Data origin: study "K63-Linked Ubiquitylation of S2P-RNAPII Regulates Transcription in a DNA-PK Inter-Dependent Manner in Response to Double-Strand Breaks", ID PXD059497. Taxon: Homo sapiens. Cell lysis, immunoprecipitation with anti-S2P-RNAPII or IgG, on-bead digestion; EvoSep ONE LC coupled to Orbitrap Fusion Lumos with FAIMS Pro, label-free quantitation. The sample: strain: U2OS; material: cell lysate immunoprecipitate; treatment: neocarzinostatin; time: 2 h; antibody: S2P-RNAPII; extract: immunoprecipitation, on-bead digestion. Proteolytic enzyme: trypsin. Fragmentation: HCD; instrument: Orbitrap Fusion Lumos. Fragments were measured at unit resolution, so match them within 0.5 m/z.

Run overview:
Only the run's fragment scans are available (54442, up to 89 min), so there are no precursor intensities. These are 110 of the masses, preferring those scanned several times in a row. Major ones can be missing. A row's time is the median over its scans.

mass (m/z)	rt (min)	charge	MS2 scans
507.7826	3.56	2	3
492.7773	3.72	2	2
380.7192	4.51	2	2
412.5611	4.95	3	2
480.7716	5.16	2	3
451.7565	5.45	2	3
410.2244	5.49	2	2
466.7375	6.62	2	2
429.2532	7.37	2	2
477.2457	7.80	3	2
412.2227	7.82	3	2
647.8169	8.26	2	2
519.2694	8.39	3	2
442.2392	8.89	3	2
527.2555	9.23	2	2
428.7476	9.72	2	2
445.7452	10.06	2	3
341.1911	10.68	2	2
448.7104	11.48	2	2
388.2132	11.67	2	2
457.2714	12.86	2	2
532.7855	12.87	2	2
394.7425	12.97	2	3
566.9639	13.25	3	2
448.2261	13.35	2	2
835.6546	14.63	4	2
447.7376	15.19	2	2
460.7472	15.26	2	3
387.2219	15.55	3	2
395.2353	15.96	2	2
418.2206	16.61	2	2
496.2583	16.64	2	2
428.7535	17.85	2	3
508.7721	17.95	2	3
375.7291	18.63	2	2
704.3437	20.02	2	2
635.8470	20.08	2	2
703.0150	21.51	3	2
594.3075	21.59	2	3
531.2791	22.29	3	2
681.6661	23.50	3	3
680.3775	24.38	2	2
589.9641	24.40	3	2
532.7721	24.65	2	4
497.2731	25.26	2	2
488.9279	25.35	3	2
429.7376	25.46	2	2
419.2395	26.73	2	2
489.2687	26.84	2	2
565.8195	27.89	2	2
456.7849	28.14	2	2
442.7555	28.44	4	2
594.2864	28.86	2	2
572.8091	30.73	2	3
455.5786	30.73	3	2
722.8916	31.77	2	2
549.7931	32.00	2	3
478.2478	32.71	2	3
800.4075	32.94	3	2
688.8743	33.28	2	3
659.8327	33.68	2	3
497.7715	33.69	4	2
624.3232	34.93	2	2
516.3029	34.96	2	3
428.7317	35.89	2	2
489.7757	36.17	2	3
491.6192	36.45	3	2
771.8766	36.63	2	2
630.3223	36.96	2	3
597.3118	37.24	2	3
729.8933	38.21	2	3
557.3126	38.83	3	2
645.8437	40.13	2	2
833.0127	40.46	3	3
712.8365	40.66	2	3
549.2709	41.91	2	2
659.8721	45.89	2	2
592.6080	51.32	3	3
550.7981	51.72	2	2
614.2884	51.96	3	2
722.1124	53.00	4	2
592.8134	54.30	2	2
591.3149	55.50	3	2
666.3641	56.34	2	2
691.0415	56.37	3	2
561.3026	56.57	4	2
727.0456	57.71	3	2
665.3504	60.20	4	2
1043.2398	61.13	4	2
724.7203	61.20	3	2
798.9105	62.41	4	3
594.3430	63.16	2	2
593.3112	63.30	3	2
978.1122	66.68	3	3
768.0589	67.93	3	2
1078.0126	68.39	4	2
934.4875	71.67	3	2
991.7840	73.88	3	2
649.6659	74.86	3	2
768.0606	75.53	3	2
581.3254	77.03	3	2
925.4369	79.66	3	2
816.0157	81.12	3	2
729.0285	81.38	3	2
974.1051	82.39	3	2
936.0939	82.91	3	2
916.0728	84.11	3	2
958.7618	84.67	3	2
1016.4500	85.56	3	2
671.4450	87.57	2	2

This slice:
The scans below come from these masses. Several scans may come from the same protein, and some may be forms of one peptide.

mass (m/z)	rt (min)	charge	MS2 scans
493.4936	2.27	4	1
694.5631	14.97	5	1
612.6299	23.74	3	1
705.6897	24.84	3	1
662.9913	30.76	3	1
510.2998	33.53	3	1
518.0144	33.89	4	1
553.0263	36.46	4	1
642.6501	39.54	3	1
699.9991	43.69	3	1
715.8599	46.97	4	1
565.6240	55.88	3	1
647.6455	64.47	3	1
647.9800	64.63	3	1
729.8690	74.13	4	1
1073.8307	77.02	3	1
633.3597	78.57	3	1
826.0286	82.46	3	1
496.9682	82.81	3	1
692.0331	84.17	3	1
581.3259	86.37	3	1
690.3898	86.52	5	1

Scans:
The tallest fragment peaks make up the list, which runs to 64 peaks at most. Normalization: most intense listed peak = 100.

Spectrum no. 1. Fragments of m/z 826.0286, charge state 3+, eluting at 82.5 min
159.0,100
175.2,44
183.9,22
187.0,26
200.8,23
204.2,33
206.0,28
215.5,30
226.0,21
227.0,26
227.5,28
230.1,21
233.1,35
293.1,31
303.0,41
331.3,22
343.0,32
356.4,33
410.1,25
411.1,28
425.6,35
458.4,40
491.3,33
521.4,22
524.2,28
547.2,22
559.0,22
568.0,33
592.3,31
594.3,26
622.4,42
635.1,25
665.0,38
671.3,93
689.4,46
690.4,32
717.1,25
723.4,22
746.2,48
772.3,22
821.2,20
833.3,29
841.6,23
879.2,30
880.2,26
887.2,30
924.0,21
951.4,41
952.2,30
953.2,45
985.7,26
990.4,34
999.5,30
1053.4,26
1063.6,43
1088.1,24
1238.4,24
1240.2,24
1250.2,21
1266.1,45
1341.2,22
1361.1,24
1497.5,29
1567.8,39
Fragment assignments: 951.4 y8; 458.4 b5; 204.2 y2; 887.2 y14++; 952.2 y8 isotope; 1497.5 y12; 833.3 y7-NH3; 230.1 b3
What it could be:
  TGAEVPFFETWMQTC[Carbamidomethyl]MPEEGK isolated at M+1: 99%
Protein: Mediator of RNA polymerase II transcription subunit 24 (MED24, O75448)

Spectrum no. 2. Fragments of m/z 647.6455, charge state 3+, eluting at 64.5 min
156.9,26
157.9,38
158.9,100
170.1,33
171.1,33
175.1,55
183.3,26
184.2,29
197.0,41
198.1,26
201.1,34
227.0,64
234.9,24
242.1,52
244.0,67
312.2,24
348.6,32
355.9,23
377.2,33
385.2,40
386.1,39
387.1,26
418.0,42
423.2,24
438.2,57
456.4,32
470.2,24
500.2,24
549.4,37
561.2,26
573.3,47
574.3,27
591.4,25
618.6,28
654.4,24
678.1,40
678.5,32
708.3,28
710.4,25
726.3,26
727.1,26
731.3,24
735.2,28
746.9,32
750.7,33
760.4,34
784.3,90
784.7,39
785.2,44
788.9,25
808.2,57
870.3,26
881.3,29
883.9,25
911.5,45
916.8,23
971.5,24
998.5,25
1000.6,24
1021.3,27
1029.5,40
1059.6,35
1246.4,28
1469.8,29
Fragment assignments: 158.9 imm. W; 784.3 y13++; 244.0 b2; 175.1 y1; 573.3 y4; 911.5 y7; 377.2 y9+++; 456.4 y7++; 1469.8 y12; 735.2 y12++; 726.3 y12-H2O++; 883.9 b15++; 710.4 y5; 355.9 y5++
What it could be:
  WGMPPQDAFNSHWLVR: 99%
Protein: Chromodomain-helicase-DNA-binding protein 5 (CHD5, Q8TDI0)

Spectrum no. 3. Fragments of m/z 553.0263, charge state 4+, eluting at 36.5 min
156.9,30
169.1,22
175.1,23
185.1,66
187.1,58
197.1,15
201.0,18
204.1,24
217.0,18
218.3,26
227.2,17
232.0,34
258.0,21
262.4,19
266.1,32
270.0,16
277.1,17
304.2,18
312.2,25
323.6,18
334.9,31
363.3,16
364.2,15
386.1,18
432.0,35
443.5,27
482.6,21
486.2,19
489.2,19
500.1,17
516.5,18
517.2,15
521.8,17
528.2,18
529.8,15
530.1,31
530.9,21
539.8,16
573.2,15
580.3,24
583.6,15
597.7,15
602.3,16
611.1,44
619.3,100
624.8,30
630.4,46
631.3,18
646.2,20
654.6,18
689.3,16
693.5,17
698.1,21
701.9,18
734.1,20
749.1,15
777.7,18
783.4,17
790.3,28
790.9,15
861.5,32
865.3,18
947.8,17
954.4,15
Fragment assignments: 619.3 y6; 185.1 b2; 630.4 b5; 611.1 y11++ or b11-H2O++; 530.1 y10++; 156.9 a2 or y1-H2O; 790.3 y15++; 175.1 y1; 631.3 b5 isotope; 363.3 y3
What it could be:
  LAVWC[Carbamidomethyl]ALSSYSSHKGQASTR: 99%
Protein: Mediator of RNA polymerase II transcription subunit 24 (MED24, O75448)

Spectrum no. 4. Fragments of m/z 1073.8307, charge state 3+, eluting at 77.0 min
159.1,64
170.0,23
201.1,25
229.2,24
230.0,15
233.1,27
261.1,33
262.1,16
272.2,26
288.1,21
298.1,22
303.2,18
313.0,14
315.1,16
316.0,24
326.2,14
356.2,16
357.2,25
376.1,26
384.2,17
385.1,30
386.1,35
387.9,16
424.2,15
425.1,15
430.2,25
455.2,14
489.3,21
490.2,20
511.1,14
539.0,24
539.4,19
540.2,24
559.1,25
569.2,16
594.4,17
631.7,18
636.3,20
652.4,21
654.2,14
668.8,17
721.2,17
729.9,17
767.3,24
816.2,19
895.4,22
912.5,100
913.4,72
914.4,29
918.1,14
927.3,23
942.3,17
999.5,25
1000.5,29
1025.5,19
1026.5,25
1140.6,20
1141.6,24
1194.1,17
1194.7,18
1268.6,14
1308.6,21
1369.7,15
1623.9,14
Fragment assignments: 912.5 y7; 913.4 y7 isotope; 159.1 imm. W; 272.2 b4++; 357.2 y3-NH3; 430.2 b3; 298.1 b2-NH3; 895.4 y7-NH3; 652.4 y5; 489.3 y4; 1140.6 y9; 1025.5 y8; 356.2 y3-H2O; 315.1 b2; 654.2 b10++
What it could be:
  WKDLPYDQC[Carbamidomethyl]TWEIDDIDIPYYDNLK isolated at M+1: 90%
Protein: Chromodomain-helicase-DNA-binding protein 5 (CHD5, Q8TDI0)

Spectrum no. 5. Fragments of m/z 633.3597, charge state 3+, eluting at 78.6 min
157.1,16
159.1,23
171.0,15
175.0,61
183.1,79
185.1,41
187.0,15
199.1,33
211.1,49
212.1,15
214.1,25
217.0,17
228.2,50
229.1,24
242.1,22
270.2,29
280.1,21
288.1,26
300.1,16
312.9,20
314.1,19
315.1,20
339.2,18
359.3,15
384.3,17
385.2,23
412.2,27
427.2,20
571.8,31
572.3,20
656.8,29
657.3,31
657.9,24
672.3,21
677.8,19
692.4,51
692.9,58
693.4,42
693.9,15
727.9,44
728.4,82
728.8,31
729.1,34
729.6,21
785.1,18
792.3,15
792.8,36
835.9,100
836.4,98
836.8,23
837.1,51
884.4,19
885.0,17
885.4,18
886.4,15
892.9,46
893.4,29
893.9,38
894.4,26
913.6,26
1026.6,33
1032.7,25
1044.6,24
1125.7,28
Fragment assignments: 835.9 y15++; 175.0 y1; 692.9 y12++; 228.2 b2; 892.9 y16++; 727.9 y13++ or b14++; 792.8 y14++; 657.3 b7; 571.8 y9++; 656.8 y11++; 913.6 y7-NH3; 672.3 y5-NH3; 315.1 b3; 427.2 b4-NH3 or y3-NH3
What it could be:
  LNSEAAAVVLQLMNIRR: 99%
Protein: Insulin receptor substrate 1 (IRS1, P35568)

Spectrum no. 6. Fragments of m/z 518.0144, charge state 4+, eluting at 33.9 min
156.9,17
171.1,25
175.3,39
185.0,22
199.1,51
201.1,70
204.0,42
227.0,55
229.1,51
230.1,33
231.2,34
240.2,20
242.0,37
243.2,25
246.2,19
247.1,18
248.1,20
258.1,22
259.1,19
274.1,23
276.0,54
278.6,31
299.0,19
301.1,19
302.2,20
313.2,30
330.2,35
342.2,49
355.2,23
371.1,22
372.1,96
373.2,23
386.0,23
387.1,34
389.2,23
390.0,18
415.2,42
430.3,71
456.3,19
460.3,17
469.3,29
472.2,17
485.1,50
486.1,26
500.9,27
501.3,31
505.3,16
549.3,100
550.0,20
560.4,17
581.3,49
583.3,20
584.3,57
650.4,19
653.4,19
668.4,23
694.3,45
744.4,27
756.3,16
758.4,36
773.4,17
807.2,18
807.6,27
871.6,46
Fragment assignments: 549.3 y10++; 372.1 b3; 430.3 y4; 584.3 b5; 485.1 b4; 871.6 y8; 204.0 y2; 758.4 y7; 501.3 y5; 744.4 b6; 500.9 y9++; 373.2 b3 isotope
What it could be:
  AYHLVC[Carbamidomethyl]LDPELEKAPEGK: 99%
Protein: Chromodomain-helicase-DNA-binding protein 5 (CHD5, Q8TDI0)

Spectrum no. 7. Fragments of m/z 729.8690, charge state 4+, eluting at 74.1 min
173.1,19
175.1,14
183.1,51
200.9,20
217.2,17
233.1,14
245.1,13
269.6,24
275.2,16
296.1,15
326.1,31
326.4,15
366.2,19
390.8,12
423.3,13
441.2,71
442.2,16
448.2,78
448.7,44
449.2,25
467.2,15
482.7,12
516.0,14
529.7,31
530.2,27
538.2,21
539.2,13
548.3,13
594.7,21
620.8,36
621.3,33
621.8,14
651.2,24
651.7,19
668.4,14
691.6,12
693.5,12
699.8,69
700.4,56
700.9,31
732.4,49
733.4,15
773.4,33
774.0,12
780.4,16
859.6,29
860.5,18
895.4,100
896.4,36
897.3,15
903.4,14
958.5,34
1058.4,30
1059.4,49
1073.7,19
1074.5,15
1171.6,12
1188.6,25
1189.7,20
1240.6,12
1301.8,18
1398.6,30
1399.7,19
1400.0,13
Fragment assignments: 895.4 b7; 448.2 b7++; 699.8 y12++; 896.4 b7 isotope; 958.5 y8; 773.4 y13++; 326.1 b5++; 529.7 b8++; 1398.6 y12; 1058.4 b8; 859.6 y7; 1188.6 y10; 269.6 b4++; 651.2 b5; 538.2 b4; 1189.7 y10 isotope; 1399.7 y12 isotope; 366.2 y6++; 1073.7 y9; 860.5 y7 isotope; 1301.8 y11; 780.4 b6; 467.2 y12+++; 175.1 y1; 516.0 y13+++; 423.3 b3; 390.8 b6++; 1171.6 b9 or y10-NH3; 1240.6 b21-H2O++ or b10-H2O
What it could be:
  HREDIEDYISLFPLDDVQPSKLMR: 99%
Protein: Mediator of RNA polymerase II transcription subunit 24 (MED24, O75448)

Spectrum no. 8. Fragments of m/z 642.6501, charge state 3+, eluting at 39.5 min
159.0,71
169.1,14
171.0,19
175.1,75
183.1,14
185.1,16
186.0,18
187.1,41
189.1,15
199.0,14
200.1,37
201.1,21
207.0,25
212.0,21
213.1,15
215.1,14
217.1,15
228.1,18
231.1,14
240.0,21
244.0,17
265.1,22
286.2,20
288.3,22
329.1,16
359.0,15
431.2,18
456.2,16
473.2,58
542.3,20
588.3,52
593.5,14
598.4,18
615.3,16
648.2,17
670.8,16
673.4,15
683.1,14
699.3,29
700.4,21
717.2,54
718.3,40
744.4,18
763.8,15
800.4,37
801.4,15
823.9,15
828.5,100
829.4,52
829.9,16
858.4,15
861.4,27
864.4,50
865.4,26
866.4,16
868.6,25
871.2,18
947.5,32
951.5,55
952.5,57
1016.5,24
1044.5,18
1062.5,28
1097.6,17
Fragment assignments: 828.5 b7; 175.1 y1; 159.0 a2; 473.2 y4; 951.5 y8; 717.2 y6; 829.4 b7 isotope; 588.3 y5; 864.4 y7; 187.1 b2; 800.4 a7; 699.3 b6; 1062.5 b9; 865.4 y7 isotope; 288.3 y2; 1044.5 b9-H2O; 456.2 b4 or y4-NH3; 169.1 b2-H2O
What it could be:
  SVIRENEFSFEDNAIR: 99%
Protein: Chromodomain-helicase-DNA-binding protein 5 (CHD5, Q8TDI0)

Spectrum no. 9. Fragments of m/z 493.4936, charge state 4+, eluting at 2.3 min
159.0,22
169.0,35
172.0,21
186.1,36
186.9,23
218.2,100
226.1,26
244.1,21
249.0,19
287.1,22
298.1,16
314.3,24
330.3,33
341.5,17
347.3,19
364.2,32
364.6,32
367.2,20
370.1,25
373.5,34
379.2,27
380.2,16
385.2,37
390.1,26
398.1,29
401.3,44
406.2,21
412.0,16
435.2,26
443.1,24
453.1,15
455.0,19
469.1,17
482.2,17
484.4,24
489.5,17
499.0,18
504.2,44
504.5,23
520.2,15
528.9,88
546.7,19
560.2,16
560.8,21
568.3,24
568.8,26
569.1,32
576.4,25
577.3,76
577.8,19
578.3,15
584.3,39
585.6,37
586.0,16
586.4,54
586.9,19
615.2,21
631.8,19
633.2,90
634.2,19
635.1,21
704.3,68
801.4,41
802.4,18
Fragment assignments: 218.2 y2; 633.2 y6; 528.9 b11++; 704.3 y7; 504.2 y5; 401.3 y8++; 801.4 y8; 385.2 b4; 186.1 b2; 390.1 y4; 615.2 y6-H2O or y19+++; 367.2 b4-H2O; 634.2 y6 isotope; 802.4 y8 isotope; 482.2 b5-H2O; 586.0 b12++
What it could be:
  KGKADAGKEGNNPAENGDAK: 99%
Protein: Non-histone chromosomal protein HMG-17 (HMGN2, P05204)

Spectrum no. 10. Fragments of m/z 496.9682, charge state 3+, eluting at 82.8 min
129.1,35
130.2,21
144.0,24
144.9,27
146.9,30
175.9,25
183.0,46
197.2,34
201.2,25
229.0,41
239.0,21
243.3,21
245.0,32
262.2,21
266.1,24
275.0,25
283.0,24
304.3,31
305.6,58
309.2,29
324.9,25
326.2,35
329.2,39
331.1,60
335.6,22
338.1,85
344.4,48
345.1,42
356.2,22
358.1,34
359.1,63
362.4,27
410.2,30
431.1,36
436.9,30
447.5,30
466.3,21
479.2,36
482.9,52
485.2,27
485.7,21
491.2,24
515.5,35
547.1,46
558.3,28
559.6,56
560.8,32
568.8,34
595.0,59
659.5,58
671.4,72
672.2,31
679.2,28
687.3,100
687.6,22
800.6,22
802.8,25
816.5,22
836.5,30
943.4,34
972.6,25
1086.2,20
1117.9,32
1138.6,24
Fragment assignments: 687.3 y6; 595.0 y11++; 305.6 y8+++; 559.6 y10++ or y5; 344.4 y6++; 345.1 b7++; 1117.9 y10; 558.3 b6-H2O or b11++; 800.6 y7; 485.7 y9++; 262.2 y2
What it could be:
  QATAFGLLKAILSR: 99%
Protein: Small subunit processome component 20 homolog (UTP20, O75691)

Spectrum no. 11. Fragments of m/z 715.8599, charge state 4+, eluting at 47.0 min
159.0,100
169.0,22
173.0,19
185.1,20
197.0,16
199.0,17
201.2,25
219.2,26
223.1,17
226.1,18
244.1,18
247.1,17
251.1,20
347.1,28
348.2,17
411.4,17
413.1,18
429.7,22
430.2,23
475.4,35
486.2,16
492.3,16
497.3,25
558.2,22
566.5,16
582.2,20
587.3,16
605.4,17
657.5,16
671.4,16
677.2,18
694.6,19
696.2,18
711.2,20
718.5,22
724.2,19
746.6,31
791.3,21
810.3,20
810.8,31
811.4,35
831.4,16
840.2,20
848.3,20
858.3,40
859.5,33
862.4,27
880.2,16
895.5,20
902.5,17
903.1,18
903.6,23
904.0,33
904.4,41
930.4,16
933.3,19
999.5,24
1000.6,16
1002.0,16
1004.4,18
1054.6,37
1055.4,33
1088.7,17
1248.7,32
Fragment assignments: 159.0 imm. W; 858.3 b7; 1054.6 b9; 475.4 y4; 1248.7 y10; 810.8 y14++; 746.6 y12++; 347.1 y3; 219.2 a2; 497.3 b4; 903.6 y15++; 429.7 b7++; 711.2 prec-H2O++++; 247.1 b2; 1088.7 y9; 1002.0 y17++; 657.5 b5; 587.3 y5-NH3
What it could be:
  FVIHC[Carbamidomethyl]NSPVWGADKC[Carbamidomethyl]EELLEKTVK isolated at M+1: 99%
Protein: Core histone macro-H2A.1 (MACROH2A1, O75367)

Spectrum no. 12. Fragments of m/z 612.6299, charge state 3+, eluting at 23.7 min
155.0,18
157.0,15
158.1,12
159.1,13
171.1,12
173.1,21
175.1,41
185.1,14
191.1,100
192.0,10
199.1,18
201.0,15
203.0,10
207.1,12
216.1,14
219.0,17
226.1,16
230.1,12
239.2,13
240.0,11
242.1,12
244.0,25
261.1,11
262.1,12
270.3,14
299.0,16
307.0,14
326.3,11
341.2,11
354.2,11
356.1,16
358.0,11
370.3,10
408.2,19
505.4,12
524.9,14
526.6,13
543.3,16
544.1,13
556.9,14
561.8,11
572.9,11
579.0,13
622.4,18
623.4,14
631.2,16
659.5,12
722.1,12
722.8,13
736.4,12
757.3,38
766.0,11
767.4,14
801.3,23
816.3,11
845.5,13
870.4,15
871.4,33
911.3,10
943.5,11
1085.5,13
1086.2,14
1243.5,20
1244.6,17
Fragment assignments: 191.1 a2; 175.1 y1; 757.3 y6; 1243.5 y11; 622.4 y11++; 1244.6 y11 isotope; 219.0 b2; 543.3 y9++; 870.4 y7; 201.0 b2-H2O; 722.8 y13++; 579.0 y10++; 1085.5 y9; 659.5 b13++; 766.0 y14++ or b15++
What it could be:
  SMSSSLSASQLHTVNMR: 99%
Protein: Mediator of RNA polymerase II transcription subunit 24 (MED24, O75448)

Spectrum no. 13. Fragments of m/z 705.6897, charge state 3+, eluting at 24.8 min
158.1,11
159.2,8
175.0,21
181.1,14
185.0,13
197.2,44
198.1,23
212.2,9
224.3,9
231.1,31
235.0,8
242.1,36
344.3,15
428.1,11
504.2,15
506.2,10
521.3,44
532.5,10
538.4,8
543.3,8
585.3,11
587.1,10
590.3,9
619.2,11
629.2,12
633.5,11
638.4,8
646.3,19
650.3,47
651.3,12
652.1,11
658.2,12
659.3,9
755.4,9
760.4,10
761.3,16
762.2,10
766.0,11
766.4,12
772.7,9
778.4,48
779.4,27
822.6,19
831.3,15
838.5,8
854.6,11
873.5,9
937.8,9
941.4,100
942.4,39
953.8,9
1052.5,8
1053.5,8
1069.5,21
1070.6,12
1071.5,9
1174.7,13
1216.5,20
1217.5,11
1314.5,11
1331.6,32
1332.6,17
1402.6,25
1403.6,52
Fragment assignments: 941.4 y7; 778.4 y6; 650.3 y5; 521.3 y4; 942.4 y7 isotope; 242.1 b2; 1331.6 y10; 779.4 y6 isotope; 1402.6 y11; 1069.5 y8; 175.0 y1; 1216.5 y9; 822.6 y13++; 1332.6 y10 isotope; 504.2 y4-NH3; 1174.7 b10; 651.3 y5 isotope; 1070.6 y8 isotope; 1217.5 y9 isotope; 585.3 b5; 158.1 y1-NH3; 766.0 y12++; 1314.5 y10-NH3; 532.5 b13+++; 937.8 y15++; 1052.5 y8-NH3
What it could be:
  KITELKADFQYQESQMR: 99%
Protein: Protein FAM76A (FAM76A, Q8TAV0)

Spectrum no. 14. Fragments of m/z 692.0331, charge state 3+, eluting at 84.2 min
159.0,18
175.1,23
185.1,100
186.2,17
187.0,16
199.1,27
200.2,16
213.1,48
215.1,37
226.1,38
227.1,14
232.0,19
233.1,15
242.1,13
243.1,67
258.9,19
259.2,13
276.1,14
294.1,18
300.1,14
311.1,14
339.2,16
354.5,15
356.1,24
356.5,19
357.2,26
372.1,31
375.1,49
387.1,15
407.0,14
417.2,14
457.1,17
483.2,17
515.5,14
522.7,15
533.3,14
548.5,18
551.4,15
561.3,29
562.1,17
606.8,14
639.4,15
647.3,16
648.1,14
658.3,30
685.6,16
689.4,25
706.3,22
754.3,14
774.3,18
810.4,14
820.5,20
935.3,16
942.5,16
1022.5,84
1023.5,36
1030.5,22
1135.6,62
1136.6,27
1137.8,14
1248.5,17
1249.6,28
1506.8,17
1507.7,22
Fragment assignments: 185.1 a2; 1022.5 y9; 1135.6 y10; 375.1 y3; 213.1 b2; 1023.5 y9 isotope; 561.3 y5; 1136.6 y10 isotope; 357.2 y3-H2O; 689.4 y6; 175.1 y1; 820.5 y7; 1506.8 y13; 1248.5 y11; 935.3 y8; 551.4 b5-NH3; 810.4 y14++; 754.3 y13++; 417.2 y11+++; 276.1 y2
What it could be:
  VLNQLEELLSDMKADVTR: 99%
Protein: Chromodomain-helicase-DNA-binding protein 5 (CHD5, Q8TDI0) (or a close relative)

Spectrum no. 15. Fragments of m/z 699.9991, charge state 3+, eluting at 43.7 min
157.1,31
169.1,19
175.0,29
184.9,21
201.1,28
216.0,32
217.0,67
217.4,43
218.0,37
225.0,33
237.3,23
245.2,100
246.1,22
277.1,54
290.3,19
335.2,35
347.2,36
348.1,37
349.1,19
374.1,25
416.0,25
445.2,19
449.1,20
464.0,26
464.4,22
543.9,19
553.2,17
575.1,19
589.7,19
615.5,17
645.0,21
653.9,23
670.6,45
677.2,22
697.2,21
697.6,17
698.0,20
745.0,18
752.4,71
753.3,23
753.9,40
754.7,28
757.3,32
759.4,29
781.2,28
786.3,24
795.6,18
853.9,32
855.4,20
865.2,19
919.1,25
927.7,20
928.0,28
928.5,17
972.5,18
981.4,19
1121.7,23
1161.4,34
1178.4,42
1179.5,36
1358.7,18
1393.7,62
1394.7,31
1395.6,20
Fragment assignments: 245.2 b2; 752.4 y5; 217.0 a2; 1393.7 y11; 1178.4 y9; 753.9 y12++ or b13++; 1179.5 y9 isotope; 335.2 y2; 853.9 y14++; 1394.7 y11 isotope; 157.1 y1-H2O; 175.0 y1; 1121.7 y8; 753.3 y5 isotope; 653.9 y10++; 464.4 y3; 697.2 y11++; 645.0 y10-H2O++ or y16-H2O+++; 927.7 y15++; 589.7 y9++; 745.0 b13-H2O++ or y12-H2O++
What it could be:
  FPFEALSQGQQLC[Carbamidomethyl]KEC[Carbamidomethyl]R: 99%
Protein: Protein FAM76A (FAM76A, Q8TAV0)

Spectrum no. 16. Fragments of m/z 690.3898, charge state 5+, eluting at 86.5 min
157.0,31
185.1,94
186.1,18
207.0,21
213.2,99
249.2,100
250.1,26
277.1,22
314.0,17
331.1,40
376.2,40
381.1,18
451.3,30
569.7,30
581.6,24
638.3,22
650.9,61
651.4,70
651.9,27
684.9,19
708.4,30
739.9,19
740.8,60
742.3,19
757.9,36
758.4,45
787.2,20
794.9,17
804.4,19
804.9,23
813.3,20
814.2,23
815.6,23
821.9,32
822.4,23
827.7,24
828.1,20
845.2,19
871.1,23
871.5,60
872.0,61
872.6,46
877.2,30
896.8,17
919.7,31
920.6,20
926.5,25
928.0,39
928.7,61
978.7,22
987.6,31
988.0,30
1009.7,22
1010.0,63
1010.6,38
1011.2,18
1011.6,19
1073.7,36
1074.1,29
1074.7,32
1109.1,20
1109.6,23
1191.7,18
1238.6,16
Fragment assignments: 213.2 b2; 185.1 a2; 1010.0 y18++; 650.9 y12++; 872.0 y16++; 376.2 b3; 928.0 y17++; 1073.7 y19++; 821.9 y15++; 987.6 y26+++; 708.4 y13++; 581.6 y16+++; 1109.6 y20++; 828.1 y22+++; 739.9 y20+++
What it could be:
  VLYLPSFFTYAKYIVQVDGKIGLFRGLSPR: 99%
Protein: Mitochondrial carrier homolog 1 (MTCH1, Q9NZJ7)

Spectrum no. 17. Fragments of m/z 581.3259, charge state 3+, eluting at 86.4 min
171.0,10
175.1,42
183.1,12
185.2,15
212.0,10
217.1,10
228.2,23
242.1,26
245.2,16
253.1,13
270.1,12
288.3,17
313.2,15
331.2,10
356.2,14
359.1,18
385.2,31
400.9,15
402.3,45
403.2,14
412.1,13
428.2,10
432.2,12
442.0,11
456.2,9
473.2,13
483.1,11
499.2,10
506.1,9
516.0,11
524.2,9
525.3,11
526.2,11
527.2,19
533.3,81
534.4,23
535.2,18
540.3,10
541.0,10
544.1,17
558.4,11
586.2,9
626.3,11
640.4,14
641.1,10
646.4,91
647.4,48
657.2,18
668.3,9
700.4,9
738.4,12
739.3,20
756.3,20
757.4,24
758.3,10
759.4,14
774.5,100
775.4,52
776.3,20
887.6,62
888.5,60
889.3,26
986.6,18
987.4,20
Fragment assignments: 774.5 y6; 646.4 y5; 533.3 y4; 887.6 y7; 775.4 y6 isotope; 647.4 y5 isotope; 402.3 y3; 175.1 y1; 757.4 y6-NH3; 534.4 y4 isotope; 228.2 b2; 986.6 y8; 288.3 y2; 403.2 y3 isotope; 738.4 b8-H2O; 758.3 y6-NH3 isotope; 428.2 b9++; 586.2 b6
What it could be:
  LNSEAAAVVLQLMNIR: 99%
Protein: Insulin receptor substrate 1 (IRS1, P35568)

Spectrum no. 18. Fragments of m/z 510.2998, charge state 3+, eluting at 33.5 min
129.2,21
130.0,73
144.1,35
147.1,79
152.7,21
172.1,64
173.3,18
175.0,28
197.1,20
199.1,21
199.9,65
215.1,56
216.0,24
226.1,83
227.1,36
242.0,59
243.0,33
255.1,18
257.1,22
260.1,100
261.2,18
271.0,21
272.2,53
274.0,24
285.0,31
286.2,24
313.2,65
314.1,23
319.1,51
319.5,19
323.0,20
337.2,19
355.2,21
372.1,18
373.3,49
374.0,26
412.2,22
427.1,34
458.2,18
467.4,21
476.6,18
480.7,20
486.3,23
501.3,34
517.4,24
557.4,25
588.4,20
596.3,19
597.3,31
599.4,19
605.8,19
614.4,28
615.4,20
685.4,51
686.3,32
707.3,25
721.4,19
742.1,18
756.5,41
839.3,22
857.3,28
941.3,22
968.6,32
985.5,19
Fragment assignments: 260.1 y2; 147.1 y1; 172.1 b2; 319.1 b3; 685.4 y6; 373.3 y3; 756.5 y7; 144.1 a2; 614.4 y5; 557.4 y10++; 486.3 y4; 355.2 y3-H2O; 985.5 y9; 605.8 y11++; 372.1 y10+++; 458.2 b9++
What it could be:
  NGFPKQTAAQLILK: 99%
Protein: Core histone macro-H2A.1 (MACROH2A1, O75367)

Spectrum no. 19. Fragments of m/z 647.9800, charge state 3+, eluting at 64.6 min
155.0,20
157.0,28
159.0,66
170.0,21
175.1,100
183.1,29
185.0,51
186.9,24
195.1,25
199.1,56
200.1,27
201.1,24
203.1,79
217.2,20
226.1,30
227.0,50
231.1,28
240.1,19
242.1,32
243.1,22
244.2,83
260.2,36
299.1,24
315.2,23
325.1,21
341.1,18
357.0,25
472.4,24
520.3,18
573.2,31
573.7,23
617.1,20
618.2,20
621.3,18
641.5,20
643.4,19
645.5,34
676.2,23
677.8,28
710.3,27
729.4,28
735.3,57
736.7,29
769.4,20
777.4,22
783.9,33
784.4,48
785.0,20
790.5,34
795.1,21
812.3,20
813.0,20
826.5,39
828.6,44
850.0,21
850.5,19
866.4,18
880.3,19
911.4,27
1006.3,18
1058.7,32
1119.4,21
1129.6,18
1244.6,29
Fragment assignments: 175.1 y1; 244.2 b2; 159.0 imm. W; 735.3 y12++; 784.4 y13++; 1058.7 y8; 573.2 y4; 226.1 b2-H2O; 1244.6 y10; 157.0 y1-H2O; 911.4 y7; 710.3 y5; 357.0 b3-H2O; 472.4 b4; 812.3 b7; 1129.6 y9
What it could be:
  WGMPPQDAFNSHWLVR isolated at M+1: 99%
Protein: Chromodomain-helicase-DNA-binding protein 5 (CHD5, Q8TDI0)

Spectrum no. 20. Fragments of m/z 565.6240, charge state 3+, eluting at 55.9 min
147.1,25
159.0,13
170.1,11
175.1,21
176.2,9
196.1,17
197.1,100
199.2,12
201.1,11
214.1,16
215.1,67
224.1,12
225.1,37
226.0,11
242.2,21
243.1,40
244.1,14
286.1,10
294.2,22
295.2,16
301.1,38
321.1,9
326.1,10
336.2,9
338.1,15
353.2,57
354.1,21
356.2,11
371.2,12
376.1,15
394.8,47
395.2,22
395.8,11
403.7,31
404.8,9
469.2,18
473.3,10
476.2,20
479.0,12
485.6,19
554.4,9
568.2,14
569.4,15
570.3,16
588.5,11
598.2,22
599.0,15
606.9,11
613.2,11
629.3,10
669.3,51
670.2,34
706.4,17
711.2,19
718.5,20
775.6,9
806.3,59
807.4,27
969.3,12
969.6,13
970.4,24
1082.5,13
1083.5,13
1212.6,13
Fragment assignments: 215.1 a2; 806.3 y6; 353.2 b3-H2O; 669.3 y5; 394.8 y6-H2O++; 243.1 b2; 225.1 b2-H2O; 403.7 y6++; 807.4 y6 isotope; 175.1 y1; 469.2 y3; 338.1 y2; 568.2 y4; 1082.5 y8; 371.2 b3; 969.3 y7; 613.2 b5; 321.1 y2-NH3
What it could be:
  ELQLELYHTVMYR: 99%
Protein: Chromodomain-helicase-DNA-binding protein 5 (CHD5, Q8TDI0)

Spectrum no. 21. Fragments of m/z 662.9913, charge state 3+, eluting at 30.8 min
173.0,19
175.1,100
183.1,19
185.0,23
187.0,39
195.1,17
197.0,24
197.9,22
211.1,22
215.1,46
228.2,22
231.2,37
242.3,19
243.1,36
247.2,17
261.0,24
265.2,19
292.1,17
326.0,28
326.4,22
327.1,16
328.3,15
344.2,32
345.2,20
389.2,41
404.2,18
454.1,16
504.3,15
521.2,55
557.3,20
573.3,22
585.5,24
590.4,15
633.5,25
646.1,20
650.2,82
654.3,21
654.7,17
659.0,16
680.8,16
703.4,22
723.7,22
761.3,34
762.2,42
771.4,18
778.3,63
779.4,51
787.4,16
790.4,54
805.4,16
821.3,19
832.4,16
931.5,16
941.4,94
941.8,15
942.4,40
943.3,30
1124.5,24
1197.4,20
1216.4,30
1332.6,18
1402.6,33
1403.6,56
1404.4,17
Compared with scan 13, this peptide measures about 128.10 Da lighter. Shared peaks include that scan's y1, y4, y5, y6, y7, y9 and y11.
Fragment assignments: 175.1 y1; 941.4 y7; 650.2 y5; 778.3 y6; 521.2 y4; 215.1 b2; 187.0 a2; 761.3 y6-NH3; 1402.6 y11; 344.2 b3; 1216.4 y9; 261.0 y4++; 585.5 b5; 197.0 b2-H2O; 557.3 a5; 771.4 b7; 832.4 b14-H2O++
What it could be:
  ITELKADFQYQESQMR: 99%
Protein: Protein FAM76A (FAM76A, Q8TAV0)

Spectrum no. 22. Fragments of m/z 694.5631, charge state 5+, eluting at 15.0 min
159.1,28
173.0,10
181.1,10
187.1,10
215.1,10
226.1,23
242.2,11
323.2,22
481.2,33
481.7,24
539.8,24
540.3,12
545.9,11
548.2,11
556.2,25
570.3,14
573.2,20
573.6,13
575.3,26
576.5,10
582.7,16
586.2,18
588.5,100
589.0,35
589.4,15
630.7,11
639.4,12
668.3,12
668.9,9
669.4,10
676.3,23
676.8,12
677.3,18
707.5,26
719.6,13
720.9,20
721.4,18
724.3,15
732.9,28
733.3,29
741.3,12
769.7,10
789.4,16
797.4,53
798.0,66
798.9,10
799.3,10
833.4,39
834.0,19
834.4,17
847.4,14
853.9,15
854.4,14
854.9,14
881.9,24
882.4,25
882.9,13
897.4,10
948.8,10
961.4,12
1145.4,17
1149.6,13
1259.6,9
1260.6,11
Fragment assignments: 588.5 y17+++; 797.4 b13++; 833.4 y16++; 159.1 y3++; 732.9 b12++; 707.5 y6; 556.2 y16+++; 882.4 y17++; 539.8 y11++; 676.3 b11++; 720.9 y14++; 853.9 b14++; 570.3 y5; 1149.6 y12; 639.4 y13++; 242.2 b2; 1260.6 y13-NH3
What it could be:
  LKHQKEAEEEELEIPPQYQAGGSGIHRPVAK: 90%
Protein: RRP12-like protein (RRP12, Q5JTH9)

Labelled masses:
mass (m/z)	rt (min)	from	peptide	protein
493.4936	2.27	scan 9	KGKADAGKEGNNPAENGDAK	HMGN2
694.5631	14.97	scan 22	LKHQKEAEEEELEIPPQYQAGGSGIHRPVAK	RRP12
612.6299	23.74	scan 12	SMSSSLSASQLHTVNMR	MED24
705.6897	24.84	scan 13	KITELKADFQYQESQMR	FAM76A
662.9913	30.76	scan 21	ITELKADFQYQESQMR	FAM76A
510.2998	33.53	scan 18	NGFPKQTAAQLILK	MACROH2A1
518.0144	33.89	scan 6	AYHLVC[Carbamidomethyl]LDPELEKAPEGK	CHD5
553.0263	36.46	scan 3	LAVWC[Carbamidomethyl]ALSSYSSHKGQASTR	MED24
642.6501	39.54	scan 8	SVIRENEFSFEDNAIR	CHD5
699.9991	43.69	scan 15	FPFEALSQGQQLC[Carbamidomethyl]KEC[Carbamidomethyl]R	FAM76A
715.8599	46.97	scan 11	FVIHC[Carbamidomethyl]NSPVWGADKC[Carbamidomethyl]EELLEKTVK isolated at M+1	MACROH2A1
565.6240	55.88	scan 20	ELQLELYHTVMYR	CHD5
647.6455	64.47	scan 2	WGMPPQDAFNSHWLVR	CHD5
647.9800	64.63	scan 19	WGMPPQDAFNSHWLVR isolated at M+1	CHD5
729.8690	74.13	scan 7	HREDIEDYISLFPLDDVQPSKLMR	MED24
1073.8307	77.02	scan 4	WKDLPYDQC[Carbamidomethyl]TWEIDDIDIPYYDNLK isolated at M+1	CHD5
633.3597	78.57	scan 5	LNSEAAAVVLQLMNIRR	IRS1
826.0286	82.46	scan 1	TGAEVPFFETWMQTC[Carbamidomethyl]MPEEGK isolated at M+1	MED24
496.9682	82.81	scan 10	QATAFGLLKAILSR	UTP20
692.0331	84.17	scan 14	VLNQLEELLSDMKADVTR	CHD5 (or a close relative)
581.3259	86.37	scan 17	LNSEAAAVVLQLMNIR	IRS1
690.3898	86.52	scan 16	VLYLPSFFTYAKYIVQVDGKIGLFRGLSPR	MTCH1

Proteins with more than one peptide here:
- Scans 1, 3, 7 and 12: 4 peptides of Mediator of RNA polymerase II transcription subunit 24 (MED24, O75448). These scans cover residues 518-538, 812-831, 836-859 and 878-894 of its 989 residues.
- Scans 2, 4, 6, 8, 14, 19 and 20: 6 peptides of Chromodomain-helicase-DNA-binding protein 5 (CHD5, Q8TDI0). These scans cover residues 364-381, 528-540, 614-638, 788-803, 1439-1454 and 1860-1877 of its 1954 residues. 1 of the peptides could also come from a close relative.
- Scans 5 and 17: 2 peptides of Insulin receptor substrate 1 (IRS1, P35568). These scans cover residues 197-213 of its 1242 residues.
- Scans 11 and 18: 2 peptides of Core histone macro-H2A.1 (MACROH2A1, O75367). These scans cover residues 269-292 and 316-329 of its 369 residues.
- Scans 13, 15 and 21: 3 peptides of Protein FAM76A (FAM76A, Q8TAV0). These scans cover residues 14-30 and 245-261 of its 307 residues.